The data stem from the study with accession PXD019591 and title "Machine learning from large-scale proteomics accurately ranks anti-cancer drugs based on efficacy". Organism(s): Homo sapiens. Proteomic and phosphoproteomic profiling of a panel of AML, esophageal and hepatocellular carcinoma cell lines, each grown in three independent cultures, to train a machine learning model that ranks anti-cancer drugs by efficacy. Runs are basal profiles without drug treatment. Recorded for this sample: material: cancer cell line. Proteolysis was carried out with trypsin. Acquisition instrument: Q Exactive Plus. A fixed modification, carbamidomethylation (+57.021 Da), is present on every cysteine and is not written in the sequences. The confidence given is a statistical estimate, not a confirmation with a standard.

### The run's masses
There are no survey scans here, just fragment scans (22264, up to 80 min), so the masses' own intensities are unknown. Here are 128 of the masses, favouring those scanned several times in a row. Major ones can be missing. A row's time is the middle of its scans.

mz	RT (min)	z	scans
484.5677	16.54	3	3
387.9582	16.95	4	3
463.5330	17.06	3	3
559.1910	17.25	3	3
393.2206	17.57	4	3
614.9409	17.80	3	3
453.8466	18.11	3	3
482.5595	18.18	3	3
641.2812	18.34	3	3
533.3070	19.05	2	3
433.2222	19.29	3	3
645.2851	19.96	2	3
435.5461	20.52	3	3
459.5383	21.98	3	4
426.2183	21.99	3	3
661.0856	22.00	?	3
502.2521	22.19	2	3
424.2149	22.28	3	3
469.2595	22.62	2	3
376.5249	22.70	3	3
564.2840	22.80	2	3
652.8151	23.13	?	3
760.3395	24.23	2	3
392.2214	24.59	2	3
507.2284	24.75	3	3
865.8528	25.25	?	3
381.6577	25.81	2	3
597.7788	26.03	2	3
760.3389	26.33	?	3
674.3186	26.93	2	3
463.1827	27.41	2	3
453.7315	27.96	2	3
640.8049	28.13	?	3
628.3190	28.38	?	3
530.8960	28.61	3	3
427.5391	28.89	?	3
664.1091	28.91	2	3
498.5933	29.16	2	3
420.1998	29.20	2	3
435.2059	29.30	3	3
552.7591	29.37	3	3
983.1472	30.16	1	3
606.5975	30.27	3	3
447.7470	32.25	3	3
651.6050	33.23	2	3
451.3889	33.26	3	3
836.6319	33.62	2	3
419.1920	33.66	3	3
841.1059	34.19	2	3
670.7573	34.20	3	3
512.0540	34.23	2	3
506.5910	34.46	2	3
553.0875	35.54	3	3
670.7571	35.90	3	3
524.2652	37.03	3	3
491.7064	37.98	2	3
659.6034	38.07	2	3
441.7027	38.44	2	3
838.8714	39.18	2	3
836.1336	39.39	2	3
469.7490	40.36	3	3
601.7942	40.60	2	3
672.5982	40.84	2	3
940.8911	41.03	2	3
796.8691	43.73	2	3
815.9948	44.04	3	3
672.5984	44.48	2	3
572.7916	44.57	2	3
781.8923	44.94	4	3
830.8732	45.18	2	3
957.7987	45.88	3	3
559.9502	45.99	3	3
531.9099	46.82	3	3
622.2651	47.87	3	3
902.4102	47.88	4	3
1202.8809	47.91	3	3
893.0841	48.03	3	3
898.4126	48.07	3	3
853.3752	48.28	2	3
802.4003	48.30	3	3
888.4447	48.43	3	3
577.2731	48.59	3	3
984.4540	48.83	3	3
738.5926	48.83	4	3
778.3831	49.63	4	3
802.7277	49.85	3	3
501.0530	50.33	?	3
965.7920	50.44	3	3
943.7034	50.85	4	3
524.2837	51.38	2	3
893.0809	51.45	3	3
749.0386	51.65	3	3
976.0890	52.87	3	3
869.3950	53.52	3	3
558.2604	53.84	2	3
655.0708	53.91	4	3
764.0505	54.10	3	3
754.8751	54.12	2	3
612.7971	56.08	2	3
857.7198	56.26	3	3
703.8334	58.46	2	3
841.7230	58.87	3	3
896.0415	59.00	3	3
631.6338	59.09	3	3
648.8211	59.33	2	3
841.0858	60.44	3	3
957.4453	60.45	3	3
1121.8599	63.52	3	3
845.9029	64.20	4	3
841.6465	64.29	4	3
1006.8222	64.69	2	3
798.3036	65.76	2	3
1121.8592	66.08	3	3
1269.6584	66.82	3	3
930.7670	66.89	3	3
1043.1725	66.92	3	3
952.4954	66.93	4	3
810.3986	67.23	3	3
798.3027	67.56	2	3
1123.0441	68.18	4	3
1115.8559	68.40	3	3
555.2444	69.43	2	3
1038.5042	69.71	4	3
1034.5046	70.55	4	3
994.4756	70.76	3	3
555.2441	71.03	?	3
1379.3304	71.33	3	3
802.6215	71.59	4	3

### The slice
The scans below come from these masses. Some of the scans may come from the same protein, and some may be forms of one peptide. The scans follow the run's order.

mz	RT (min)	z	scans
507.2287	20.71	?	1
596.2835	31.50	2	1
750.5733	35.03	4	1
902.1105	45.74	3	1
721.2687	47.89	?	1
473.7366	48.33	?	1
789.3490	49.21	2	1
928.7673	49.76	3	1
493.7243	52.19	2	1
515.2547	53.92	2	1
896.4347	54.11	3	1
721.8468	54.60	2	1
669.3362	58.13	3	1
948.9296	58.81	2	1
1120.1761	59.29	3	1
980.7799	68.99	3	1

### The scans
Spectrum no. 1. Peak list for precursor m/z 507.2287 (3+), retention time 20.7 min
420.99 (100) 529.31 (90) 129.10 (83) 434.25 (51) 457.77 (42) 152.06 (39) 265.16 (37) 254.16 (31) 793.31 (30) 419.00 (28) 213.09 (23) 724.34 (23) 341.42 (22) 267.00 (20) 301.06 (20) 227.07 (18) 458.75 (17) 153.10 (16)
ID: RPPT(+79.97)PCSDPERK, probability 0.80; alternatively RPPTPCS(+79.97)DPERK, probability 0.05
Source protein: HIRA-interacting protein 3 (HIRIP3, Q9BW71)
Labelled peaks for the leading candidate:
y4	529.31
y1-H2O	129.10
b4-H3PO4	434.25
y4++	265.16
b2	254.16

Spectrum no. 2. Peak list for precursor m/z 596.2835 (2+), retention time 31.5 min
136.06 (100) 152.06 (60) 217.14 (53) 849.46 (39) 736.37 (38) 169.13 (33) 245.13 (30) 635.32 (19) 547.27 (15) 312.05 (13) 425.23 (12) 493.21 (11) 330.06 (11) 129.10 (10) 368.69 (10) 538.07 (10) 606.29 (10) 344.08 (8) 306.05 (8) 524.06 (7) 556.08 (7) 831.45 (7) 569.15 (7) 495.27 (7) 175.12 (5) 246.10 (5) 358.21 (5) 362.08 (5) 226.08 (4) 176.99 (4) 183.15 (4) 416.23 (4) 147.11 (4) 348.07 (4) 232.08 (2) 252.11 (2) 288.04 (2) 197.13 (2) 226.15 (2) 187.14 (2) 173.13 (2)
ID: IMITAS(+79.97)HNPK, probability 0.80; alternatively IMIT(+79.97)ASHNPK, probability 0.15
Source protein: Phosphopentomutase (PGM2, Q96G03)
Labelled peaks for the leading candidate:
a2	217.14
y8-H3PO4	849.46
b7-H3PO4	736.37
b2	245.13
y6-H3PO4	635.32
y8-H3PO4++	425.23
y1-H2O	129.10
b7-H3PO4++	368.69
y4	495.27
b3	358.21
y1	147.11
y2-H2O	226.15

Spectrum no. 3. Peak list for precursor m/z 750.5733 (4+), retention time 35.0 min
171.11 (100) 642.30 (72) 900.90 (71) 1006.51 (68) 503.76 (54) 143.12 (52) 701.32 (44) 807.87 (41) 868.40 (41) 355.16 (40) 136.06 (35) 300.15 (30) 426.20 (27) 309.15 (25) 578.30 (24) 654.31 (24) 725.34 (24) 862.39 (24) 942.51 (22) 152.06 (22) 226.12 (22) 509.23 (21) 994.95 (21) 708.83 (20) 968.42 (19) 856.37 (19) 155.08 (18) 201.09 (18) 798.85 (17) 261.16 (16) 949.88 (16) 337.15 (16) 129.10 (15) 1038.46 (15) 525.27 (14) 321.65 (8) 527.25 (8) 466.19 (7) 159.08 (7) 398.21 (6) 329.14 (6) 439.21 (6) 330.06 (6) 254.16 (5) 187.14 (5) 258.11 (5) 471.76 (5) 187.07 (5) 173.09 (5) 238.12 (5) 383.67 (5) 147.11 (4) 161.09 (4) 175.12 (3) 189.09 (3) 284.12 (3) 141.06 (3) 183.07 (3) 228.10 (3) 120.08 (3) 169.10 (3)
ID: VAEPGAEATSSTGEES(+79.97)GSEHPPAVPM(+15.99)HNK, probability 0.85; alternatively VAEPGAEATSSTGEESGS(+79.97)EHPPAVPM(+15.99)HNK, probability 0.10
Source protein: Ribosomal RNA processing protein 1 homolog B (RRP1B, Q14684)
Labelled peaks for the leading candidate:
b2	171.11
y5	642.30
y17-H3PO4++	900.90
y9	1006.51
y9++	503.76
a2	143.12
y15-H3PO4++	807.87
int AEPG	355.16
b3	300.15
int PGAEA	426.20
y5-CH4SO	578.30
b7	654.31
b8	725.34
y9-CH4SO	942.51
int PGA	226.12
y19-H3PO4++	994.95
y13++	708.83
int PG	155.08
int AE	201.09
y2	261.16
y17++	949.88
y20-H3PO4++	1038.46
b6	525.27
y5++	321.65
int PGAEAT	527.25
int TG	159.08
y3	398.21
int GAEA	329.14
int GAE	258.11
y9-CH4SO++	471.76
int GE	187.07
int AT	173.09
y1	147.11
int TS-CO	161.09
int TS	189.09
int EPG	284.12
int TG-H2O	141.06
int AE-H2O	183.07
int PA	169.10

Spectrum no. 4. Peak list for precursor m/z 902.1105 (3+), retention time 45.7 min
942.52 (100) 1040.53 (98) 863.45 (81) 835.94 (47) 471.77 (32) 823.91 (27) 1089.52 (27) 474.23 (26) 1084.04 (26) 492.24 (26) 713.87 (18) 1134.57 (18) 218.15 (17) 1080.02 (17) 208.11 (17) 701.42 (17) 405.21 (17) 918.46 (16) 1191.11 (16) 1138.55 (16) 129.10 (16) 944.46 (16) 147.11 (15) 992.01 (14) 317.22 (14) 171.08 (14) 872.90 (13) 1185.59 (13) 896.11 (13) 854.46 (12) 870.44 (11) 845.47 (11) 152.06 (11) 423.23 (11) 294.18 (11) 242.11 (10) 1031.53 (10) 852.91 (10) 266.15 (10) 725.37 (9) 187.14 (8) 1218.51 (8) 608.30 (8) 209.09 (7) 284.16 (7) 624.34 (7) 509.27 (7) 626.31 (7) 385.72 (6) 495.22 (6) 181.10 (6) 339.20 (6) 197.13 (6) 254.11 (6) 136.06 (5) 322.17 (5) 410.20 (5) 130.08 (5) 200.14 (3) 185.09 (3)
ID: QPLTSPGSVS(+79.97)PSRDSSVPGSPSSIVAK, probability 0.90; alternatively QPLTSPGS(+79.97)VSPSRDSSVPGSPSSIVAK, probability 0.10
Source protein: Dematin (DMTN, Q08495)
Labelled peaks for the leading candidate:
y10	942.52
y22-H3PO4++	1040.53
y17++	835.94
y10++	471.77
y22++	1089.52
y23-H3PO4++	1084.04
y24-H3PO4++	1134.57
y2	218.15
b2-H2O	208.11
y7	701.42
y25-H3PO4++	1191.11
y1-H2O	129.10
y1	147.11
y21-H3PO4++	992.01
y3	317.22
b17-H2O++	872.90
precursor-H2O+++	896.11
y9	845.47
b4-NH3	423.23
int SPG	242.11
int SVP-H2O	266.15
b2-NH3	209.09
int SVP	284.16
b5-H2O	509.27
y8-H2O++	385.72
b3	339.20
int VP	197.13
b3-NH3	322.17
y1-NH3	130.08
y2-H2O	200.14
int SP	185.09

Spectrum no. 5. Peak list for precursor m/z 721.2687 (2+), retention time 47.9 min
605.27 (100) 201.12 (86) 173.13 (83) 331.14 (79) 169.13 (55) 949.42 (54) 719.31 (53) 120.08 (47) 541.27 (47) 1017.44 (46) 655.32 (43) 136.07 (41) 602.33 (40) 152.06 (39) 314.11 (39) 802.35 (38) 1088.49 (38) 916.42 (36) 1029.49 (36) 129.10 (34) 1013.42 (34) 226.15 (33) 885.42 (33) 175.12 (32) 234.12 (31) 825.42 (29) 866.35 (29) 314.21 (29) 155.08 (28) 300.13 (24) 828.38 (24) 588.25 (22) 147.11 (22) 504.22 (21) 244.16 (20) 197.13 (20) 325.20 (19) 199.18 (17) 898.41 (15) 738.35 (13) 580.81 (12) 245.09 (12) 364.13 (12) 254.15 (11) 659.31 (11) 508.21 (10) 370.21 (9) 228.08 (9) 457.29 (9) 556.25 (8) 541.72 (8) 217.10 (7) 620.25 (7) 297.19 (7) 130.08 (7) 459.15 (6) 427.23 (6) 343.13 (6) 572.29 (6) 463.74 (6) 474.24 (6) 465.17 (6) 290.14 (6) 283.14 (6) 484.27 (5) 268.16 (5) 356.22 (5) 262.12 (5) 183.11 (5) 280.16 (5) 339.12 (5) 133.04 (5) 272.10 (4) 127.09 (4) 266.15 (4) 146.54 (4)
ID: NFS(+79.97)FM(+15.99)NPGM(+15.99)ER, probability 0.99
Source protein: Protein kinase C theta type (PRKCQ, Q04759)
Labelled peaks:
y5	605.27
b3-H3PO4	331.14
y8-CH4SO	949.42
y6	719.31
Imm-F	120.08
y5-CH4SO	541.27
y6-CH4SO	655.32
y7-CH4SO	802.35
y8	1013.42
y1	175.12
a2	234.12
y7	866.35
y5-NH3	588.25
b2-NH3	245.09
y4	508.21
y9-H3PO4++	541.72
b2	262.12

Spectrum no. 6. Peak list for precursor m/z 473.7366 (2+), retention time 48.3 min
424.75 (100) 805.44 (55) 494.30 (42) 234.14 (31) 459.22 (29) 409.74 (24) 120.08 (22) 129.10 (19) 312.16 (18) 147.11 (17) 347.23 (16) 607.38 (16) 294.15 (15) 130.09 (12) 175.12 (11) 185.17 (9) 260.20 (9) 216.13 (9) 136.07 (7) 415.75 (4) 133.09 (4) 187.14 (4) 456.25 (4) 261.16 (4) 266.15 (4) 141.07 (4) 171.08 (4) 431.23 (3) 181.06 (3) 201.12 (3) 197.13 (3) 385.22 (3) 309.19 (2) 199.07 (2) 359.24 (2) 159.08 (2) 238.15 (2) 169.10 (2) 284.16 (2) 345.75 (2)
ID: AS(+79.97)TIFLSK, probability 0.65; alternatively AST(+79.97)IFLSK, probability 0.35
Source protein: Cyclin-Y (CCNY, Q8ND76) (or a close relative)
Labelled peaks for the leading candidate:
precursor-H3PO4++	424.75
y4	494.30
y2	234.14
Imm-F	120.08
y1-H2O	129.10
y1	147.11
y3	347.23
y5	607.38
y1-NH3	130.09
y2-H2O	216.13
int IF	261.16
b2-H3PO4	141.07
int LS	201.12

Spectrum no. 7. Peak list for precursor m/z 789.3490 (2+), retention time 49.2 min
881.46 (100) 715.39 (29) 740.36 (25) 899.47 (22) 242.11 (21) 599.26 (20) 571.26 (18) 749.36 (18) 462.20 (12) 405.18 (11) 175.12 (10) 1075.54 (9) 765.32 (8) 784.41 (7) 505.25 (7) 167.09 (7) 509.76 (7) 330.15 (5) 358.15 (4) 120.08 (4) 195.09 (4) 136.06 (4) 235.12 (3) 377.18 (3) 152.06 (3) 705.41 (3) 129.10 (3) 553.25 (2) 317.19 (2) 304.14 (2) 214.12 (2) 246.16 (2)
ID: (+42.01)-AQYGHPS(+79.97)PLGMAAR, probability 0.99
Source protein: Ubiquitin-associated and SH3 domain-containing protein B (UBASH3B, Q8TF42)
Labelled peaks:
y9-H3PO4	881.46
y7	715.39
precursor-H3PO4++	740.36
b2	242.11
b5	599.26
a5	571.26
b4	462.20
b3	405.18
y1	175.12
y11-H3PO4	1075.54
b7-H3PO4	765.32
y8-H3PO4	784.41
y5	505.25
int GH-CO	167.09
y10-H3PO4++	509.76
int YGH	358.15
int GH	195.09
int HP	235.12
a3	377.18
y3	317.19
a2	214.12
y2	246.16

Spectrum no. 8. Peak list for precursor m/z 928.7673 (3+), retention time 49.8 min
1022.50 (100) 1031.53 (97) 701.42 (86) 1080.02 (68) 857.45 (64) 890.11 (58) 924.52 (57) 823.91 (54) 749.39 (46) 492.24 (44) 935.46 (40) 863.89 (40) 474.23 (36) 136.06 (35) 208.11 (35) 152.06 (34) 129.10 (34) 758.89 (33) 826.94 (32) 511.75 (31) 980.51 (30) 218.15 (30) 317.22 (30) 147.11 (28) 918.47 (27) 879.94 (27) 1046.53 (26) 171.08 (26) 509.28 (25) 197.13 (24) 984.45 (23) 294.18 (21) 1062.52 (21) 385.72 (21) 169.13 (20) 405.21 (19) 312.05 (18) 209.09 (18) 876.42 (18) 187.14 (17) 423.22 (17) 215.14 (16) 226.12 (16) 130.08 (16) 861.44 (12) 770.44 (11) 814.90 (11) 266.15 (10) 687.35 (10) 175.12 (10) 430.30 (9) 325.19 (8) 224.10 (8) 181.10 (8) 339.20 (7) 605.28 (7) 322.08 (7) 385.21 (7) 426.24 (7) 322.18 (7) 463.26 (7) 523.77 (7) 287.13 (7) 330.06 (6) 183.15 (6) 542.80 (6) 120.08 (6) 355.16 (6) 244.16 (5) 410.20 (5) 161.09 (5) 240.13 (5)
ID: QPLTS(+79.97)PGSVSPSRDSSVPGS(+79.97)PSSIVAK, probability 0.50; alternatively QPLTSPGSVS(+79.97)PSRDSSVPGS(+79.97)PSSIVAK, probability 0.25; alternatively QPLTSPGS(+79.97)VSPSRDSSVPGS(+79.97)PSSIVAK, probability 0.10
Source protein: Dematin (DMTN, Q08495)
Labelled peaks for the leading candidate:
y10	1022.50
y7	701.42
y10-H3PO4	924.52
b2-H2O	208.11
y1-H2O	129.10
y17-H3PO4++	826.94
y10++	511.75
y2	218.15
y3	317.22
y1	147.11
b5-H3PO4	509.28
y8-H3PO4++	385.72
b2-NH3	209.09
b4-NH3	423.22
b2	226.12
y1-NH3	130.08
y8-H3PO4	770.44
y4	430.30
b3	339.20
int S(+79.97)PG	322.08
int PSSI	385.21
b3-NH3	322.18

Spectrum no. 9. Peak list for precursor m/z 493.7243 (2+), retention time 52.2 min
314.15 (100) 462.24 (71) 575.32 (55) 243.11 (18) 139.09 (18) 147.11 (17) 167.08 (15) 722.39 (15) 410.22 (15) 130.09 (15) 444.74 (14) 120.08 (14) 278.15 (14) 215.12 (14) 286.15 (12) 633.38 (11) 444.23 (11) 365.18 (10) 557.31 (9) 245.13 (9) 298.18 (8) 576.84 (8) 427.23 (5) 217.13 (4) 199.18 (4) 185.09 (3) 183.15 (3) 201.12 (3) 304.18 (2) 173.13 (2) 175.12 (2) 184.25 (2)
ID: S(+79.97)PFLPSMK, probability 0.99
Source protein: AT-rich interactive domain-containing protein 1B (ARID1B, Q8NFD5)
Labelled peaks:
b3-H3PO4	314.15
y4	462.24
y5	575.32
y1	147.11
b2-H3PO4	167.08
y6	722.39
y7++	410.22
y1-NH3	130.09
precursor-H3PO4++	444.74
Imm-F	120.08
y2	278.15
y4-H2O	444.23
y3	365.18
y5-H2O	557.31
int PF	245.13
int LPS	298.18
b4-H3PO4	427.23
int PF-CO	217.13
int PS	185.09

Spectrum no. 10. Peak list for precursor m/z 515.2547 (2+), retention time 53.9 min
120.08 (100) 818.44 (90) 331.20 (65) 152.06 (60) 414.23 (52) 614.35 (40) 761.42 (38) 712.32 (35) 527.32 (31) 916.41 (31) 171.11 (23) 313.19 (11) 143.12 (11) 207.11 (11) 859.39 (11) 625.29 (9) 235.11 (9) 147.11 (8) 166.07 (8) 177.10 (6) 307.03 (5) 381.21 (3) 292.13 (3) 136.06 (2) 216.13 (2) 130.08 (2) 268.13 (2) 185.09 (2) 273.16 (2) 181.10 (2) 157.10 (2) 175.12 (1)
ID: LGFSLT(+79.97)PSK, probability 0.98
Source protein: Coilin (COIL, P38432)
Labelled peaks:
Imm-F	120.08
y8-H3PO4	818.44
y3	331.20
y4-H3PO4	414.23
y6-H3PO4	614.35
y7-H3PO4	761.42
y6	712.32
y5-H3PO4	527.32
y8	916.41
b2	171.11
y3-H2O	313.19
a2	143.12
int FS-CO	207.11
y7	859.39
y5	625.29
int FS	235.11
y1	147.11
y7-H3PO4++	381.21
int GFS	292.13
y2-H2O	216.13
y1-NH3	130.08
int PS	185.09
int PS-CO	157.10

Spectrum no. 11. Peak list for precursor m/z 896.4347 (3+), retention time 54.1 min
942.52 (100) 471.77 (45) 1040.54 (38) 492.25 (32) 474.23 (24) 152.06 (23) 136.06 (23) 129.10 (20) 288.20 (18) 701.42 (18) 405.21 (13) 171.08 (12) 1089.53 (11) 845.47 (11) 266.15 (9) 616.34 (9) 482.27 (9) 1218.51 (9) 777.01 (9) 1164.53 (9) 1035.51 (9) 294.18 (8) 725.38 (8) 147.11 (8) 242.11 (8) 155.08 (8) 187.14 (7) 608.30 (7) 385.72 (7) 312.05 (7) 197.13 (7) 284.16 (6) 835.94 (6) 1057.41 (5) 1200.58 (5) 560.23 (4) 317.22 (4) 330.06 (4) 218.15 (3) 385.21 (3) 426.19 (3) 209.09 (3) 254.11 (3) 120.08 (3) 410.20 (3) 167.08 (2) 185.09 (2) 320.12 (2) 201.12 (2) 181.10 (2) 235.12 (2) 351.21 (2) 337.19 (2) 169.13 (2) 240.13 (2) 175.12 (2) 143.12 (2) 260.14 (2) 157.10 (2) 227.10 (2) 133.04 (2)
Relative to scan 4, this peptide measures about 17.03 Da lighter. Shared peaks include that scan's y2, y3, y7, y9, y10, y10++, y17++ and y22++.
ID: (-17.03)-QPLTSPGSVS(+79.97)PSRDSSVPGSPSSIVAK, probability 0.65; alternatively (-17.03)-QPLTSPGS(+79.97)VSPSRDSSVPGSPSSIVAK, probability 0.15
Source protein: Dematin (DMTN, Q08495), if the peptide is right
Labelled peaks for the leading candidate:
y10	942.52
y10++	471.77
y22-H3PO4++	1040.54
b5-H2O	492.25
y1-H2O	129.10
y7	701.42
b4-H2O	405.21
y22++	1089.53
y9	845.47
int SVP-H2O	266.15
a3	294.18
y1	147.11
int SPG	242.11
int PG	155.08
y8-H2O++	385.72
int VP	197.13
int SVP	284.16
y17++	835.94
y3	317.22
y2	218.15
int PSSI	385.21
b2	209.09
int SP-H2O	167.08
int SP	185.09
y2-NH3	201.12
a2	181.10
y7++	351.21
int VP-CO	169.13
int SP-CO	157.10

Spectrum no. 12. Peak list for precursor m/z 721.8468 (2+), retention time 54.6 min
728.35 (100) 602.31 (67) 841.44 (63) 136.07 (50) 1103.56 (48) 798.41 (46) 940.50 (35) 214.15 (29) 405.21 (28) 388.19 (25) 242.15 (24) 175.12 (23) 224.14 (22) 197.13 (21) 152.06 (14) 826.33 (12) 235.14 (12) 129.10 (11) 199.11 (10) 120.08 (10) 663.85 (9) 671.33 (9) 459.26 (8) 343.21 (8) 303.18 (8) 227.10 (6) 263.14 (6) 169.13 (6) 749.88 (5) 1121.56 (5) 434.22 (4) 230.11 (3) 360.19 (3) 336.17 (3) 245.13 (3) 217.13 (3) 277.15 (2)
ID: QLYVLGS(+79.97)PAMQR, probability 0.99
Source protein: Ubiquitin-like modifier-activating enzyme 7 (UBA7, P41226)
Labelled peaks:
y7-H3PO4	728.35
y5	602.31
y8-H3PO4	841.44
Imm-Y	136.07
y10-H3PO4	1103.56
y9-H3PO4	940.50
a2	214.15
b3	405.21
b3-NH3	388.19
b2	242.15
y1	175.12
b2-H2O	224.14
y7	826.33
int YV-CO	235.14
y6-H3PO4	671.33
y2	303.18
int YV	263.14
y3	434.22
y6-H3PO4++	336.17
int LY	277.15

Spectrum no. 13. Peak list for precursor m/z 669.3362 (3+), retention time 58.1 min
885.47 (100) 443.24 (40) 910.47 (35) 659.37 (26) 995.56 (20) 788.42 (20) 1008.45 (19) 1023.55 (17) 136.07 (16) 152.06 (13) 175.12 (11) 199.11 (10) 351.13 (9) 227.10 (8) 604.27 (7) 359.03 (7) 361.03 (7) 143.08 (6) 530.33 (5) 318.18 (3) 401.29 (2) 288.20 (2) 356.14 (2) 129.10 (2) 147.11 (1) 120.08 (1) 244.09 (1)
ID: ASS(+79.97)RLENLGIPEEELLR, probability 0.55; alternatively AS(+79.97)SRLENLGIPEEELLR, probability 0.45
Source protein: Protein Dr1 (DR1, Q01658)
Labelled peaks for the leading candidate:
y7	885.47
y7++	443.24
b9-H3PO4	910.47
y5	659.37
y6	788.42
b9	1008.45
b10-H3PO4	1023.55
y1	175.12
int PE-CO	199.11
int PE	227.10
y4	530.33
y3	401.29
y2	288.20
int PEE	356.14
int EN	244.09

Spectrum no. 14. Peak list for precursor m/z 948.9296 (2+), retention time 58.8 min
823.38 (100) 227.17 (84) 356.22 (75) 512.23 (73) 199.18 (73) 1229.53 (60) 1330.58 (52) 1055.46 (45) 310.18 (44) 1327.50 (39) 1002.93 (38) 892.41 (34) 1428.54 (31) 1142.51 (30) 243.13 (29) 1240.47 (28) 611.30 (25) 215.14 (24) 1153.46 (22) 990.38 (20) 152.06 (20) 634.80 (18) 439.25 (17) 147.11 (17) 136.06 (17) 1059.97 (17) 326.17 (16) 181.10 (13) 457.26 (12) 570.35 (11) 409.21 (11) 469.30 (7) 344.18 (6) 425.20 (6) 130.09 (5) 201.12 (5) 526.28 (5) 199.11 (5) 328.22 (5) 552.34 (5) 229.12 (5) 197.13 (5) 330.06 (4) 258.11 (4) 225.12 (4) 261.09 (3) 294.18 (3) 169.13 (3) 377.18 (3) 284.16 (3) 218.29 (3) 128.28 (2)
ID: LLELTSSYS(+79.97)PDVSDYK, probability 0.99
Source protein: Coilin (COIL, P38432)
Labelled peaks:
y7	823.38
b2	227.17
b3	356.22
y4	512.23
a2	199.18
y11-H3PO4	1229.53
y12-H3PO4	1330.58
y9-H3PO4	1055.46
y2	310.18
y11	1327.50
y8-H3PO4	892.41
y12	1428.54
y10-H3PO4	1142.51
int LE	243.13
y10	1240.47
y5	611.30
int LT	215.14
y8	990.38
y1	147.11
int ELT-H2O	326.17
int LELT	457.26
b5	570.35
b4	469.30
int ELT	344.18
y3	425.20
y1-NH3	130.09
a3	328.22
b5-H2O	552.34
int LT-H2O	197.13
int LE-H2O	225.12

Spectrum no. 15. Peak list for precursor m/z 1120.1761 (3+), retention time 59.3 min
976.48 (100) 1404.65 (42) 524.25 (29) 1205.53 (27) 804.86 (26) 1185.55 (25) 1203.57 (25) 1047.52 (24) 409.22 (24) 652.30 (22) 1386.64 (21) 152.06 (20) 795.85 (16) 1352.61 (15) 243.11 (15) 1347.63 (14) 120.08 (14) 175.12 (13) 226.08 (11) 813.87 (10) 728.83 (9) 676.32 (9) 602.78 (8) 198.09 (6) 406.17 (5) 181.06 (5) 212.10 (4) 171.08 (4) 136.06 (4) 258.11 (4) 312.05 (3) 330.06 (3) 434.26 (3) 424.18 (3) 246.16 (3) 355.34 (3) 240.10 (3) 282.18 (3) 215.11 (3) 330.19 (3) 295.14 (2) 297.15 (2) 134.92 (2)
ID: QNPTVGSHCAGLFSTSVLGGSSS(+79.97)APNLQDYAR, probability 0.40; alternatively QNPTVGSHCAGLFSTSVLGGSS(+79.97)SAPNLQDYAR, probability 0.35; alternatively QNPTVGSHCAGLFSTSVLGGS(+79.97)SSAPNLQDYAR, probability 0.15
Source protein: Inositol hexakisphosphate and diphosphoinositol-pentakisphosphate kinase 2 (PPIP5K2, O43314)
Labelled peaks for the leading candidate:
y8	976.48
y14-H3PO4	1404.65
y4	524.25
b12-NH3	1205.53
y11-H3PO4	1203.57
y9	1047.52
y3	409.22
y5	652.30
b13-NH3	1352.61
b2	243.11
y13-H3PO4	1347.63
Imm-F	120.08
y1	175.12
b2-NH3	226.08
b16-H2O++	813.87
b14++	728.83
b13-H2O++	676.32
b12-H2O++	602.78
int NP	212.10
b4-NH3	424.18
y2	246.16
a2	215.11

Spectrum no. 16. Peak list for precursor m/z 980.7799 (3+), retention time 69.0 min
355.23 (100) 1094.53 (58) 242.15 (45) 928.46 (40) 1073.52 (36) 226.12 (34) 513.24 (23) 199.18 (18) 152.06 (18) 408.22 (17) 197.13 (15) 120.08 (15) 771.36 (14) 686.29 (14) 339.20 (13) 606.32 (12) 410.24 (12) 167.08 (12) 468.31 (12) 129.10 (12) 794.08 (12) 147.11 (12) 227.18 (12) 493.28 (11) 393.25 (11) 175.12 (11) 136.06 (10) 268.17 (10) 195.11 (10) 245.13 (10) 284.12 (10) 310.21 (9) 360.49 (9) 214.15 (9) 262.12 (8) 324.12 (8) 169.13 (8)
ID: ILQLMPQLS(+79.97)PTPSMMPS(+79.97)PNSHAAGFK, probability 0.45; alternatively ILQLMPQLSPT(+79.97)PSMMPS(+79.97)PNSHAAGFK, probability 0.30; alternatively ILQLMPQLSPTPS(+79.97)MMPS(+79.97)PNSHAAGFK, probability 0.15
Source protein: Transcription factor 20 (TCF20, Q9UGU0)
Labelled peaks for the leading candidate:
b3	355.23
y11-H3PO4	1094.53
int LQ	242.15
y9	928.46
int PQ	226.12
a2	199.18
Imm-F	120.08
int PQL	339.20
b4	468.31
y1-H2O	129.10
y1	147.11
b2	227.18
y5	493.28
int LM	245.13
int LQ-CO	214.15

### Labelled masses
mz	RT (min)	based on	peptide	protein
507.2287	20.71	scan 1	RPPT(+79.97)PCSDPERK (site uncertain)	HIRIP3
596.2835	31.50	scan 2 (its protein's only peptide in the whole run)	IMITAS(+79.97)HNPK (site uncertain)	PGM2 (rests on one peptide)
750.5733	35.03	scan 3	VAEPGAEATSSTGEES(+79.97)GSEHPPAVPM(+15.99)HNK (site uncertain)	RRP1B
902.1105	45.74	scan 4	QPLTSPGSVS(+79.97)PSRDSSVPGSPSSIVAK (site uncertain)	DMTN
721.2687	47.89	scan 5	NFS(+79.97)FM(+15.99)NPGM(+15.99)ER	PRKCQ
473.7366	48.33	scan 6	AS(+79.97)TIFLSK (site uncertain)	CCNY (or a close relative)
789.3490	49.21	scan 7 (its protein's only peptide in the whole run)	(+42.01)-AQYGHPS(+79.97)PLGMAAR	UBASH3B (rests on one peptide)
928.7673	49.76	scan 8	QPLTS(+79.97)PGSVSPSRDSSVPGS(+79.97)PSSIVAK (site uncertain)	DMTN
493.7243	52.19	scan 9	S(+79.97)PFLPSMK	ARID1B
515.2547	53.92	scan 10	LGFSLT(+79.97)PSK	COIL
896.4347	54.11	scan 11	(-17.03)-QPLTSPGSVS(+79.97)PSRDSSVPGSPSSIVAK (uncertain)	DMTN, if the peptide is right
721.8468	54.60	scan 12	QLYVLGS(+79.97)PAMQR	UBA7
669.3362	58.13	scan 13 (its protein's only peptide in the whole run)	ASS(+79.97)RLENLGIPEEELLR (site uncertain)	DR1 (rests on one peptide)
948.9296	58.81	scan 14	LLELTSSYS(+79.97)PDVSDYK	COIL
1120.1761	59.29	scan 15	QNPTVGSHCAGLFSTSVLGGSSS(+79.97)APNLQDYAR (site uncertain)	PPIP5K2
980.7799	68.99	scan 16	ILQLMPQLS(+79.97)PTPSMMPS(+79.97)PNSHAAGFK (site uncertain)	TCF20

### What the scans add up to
- Scans 10 and 14: 2 peptides of Coilin (COIL, P38432). These scans cover residues 298-306 and 481-496 of its 576 residues.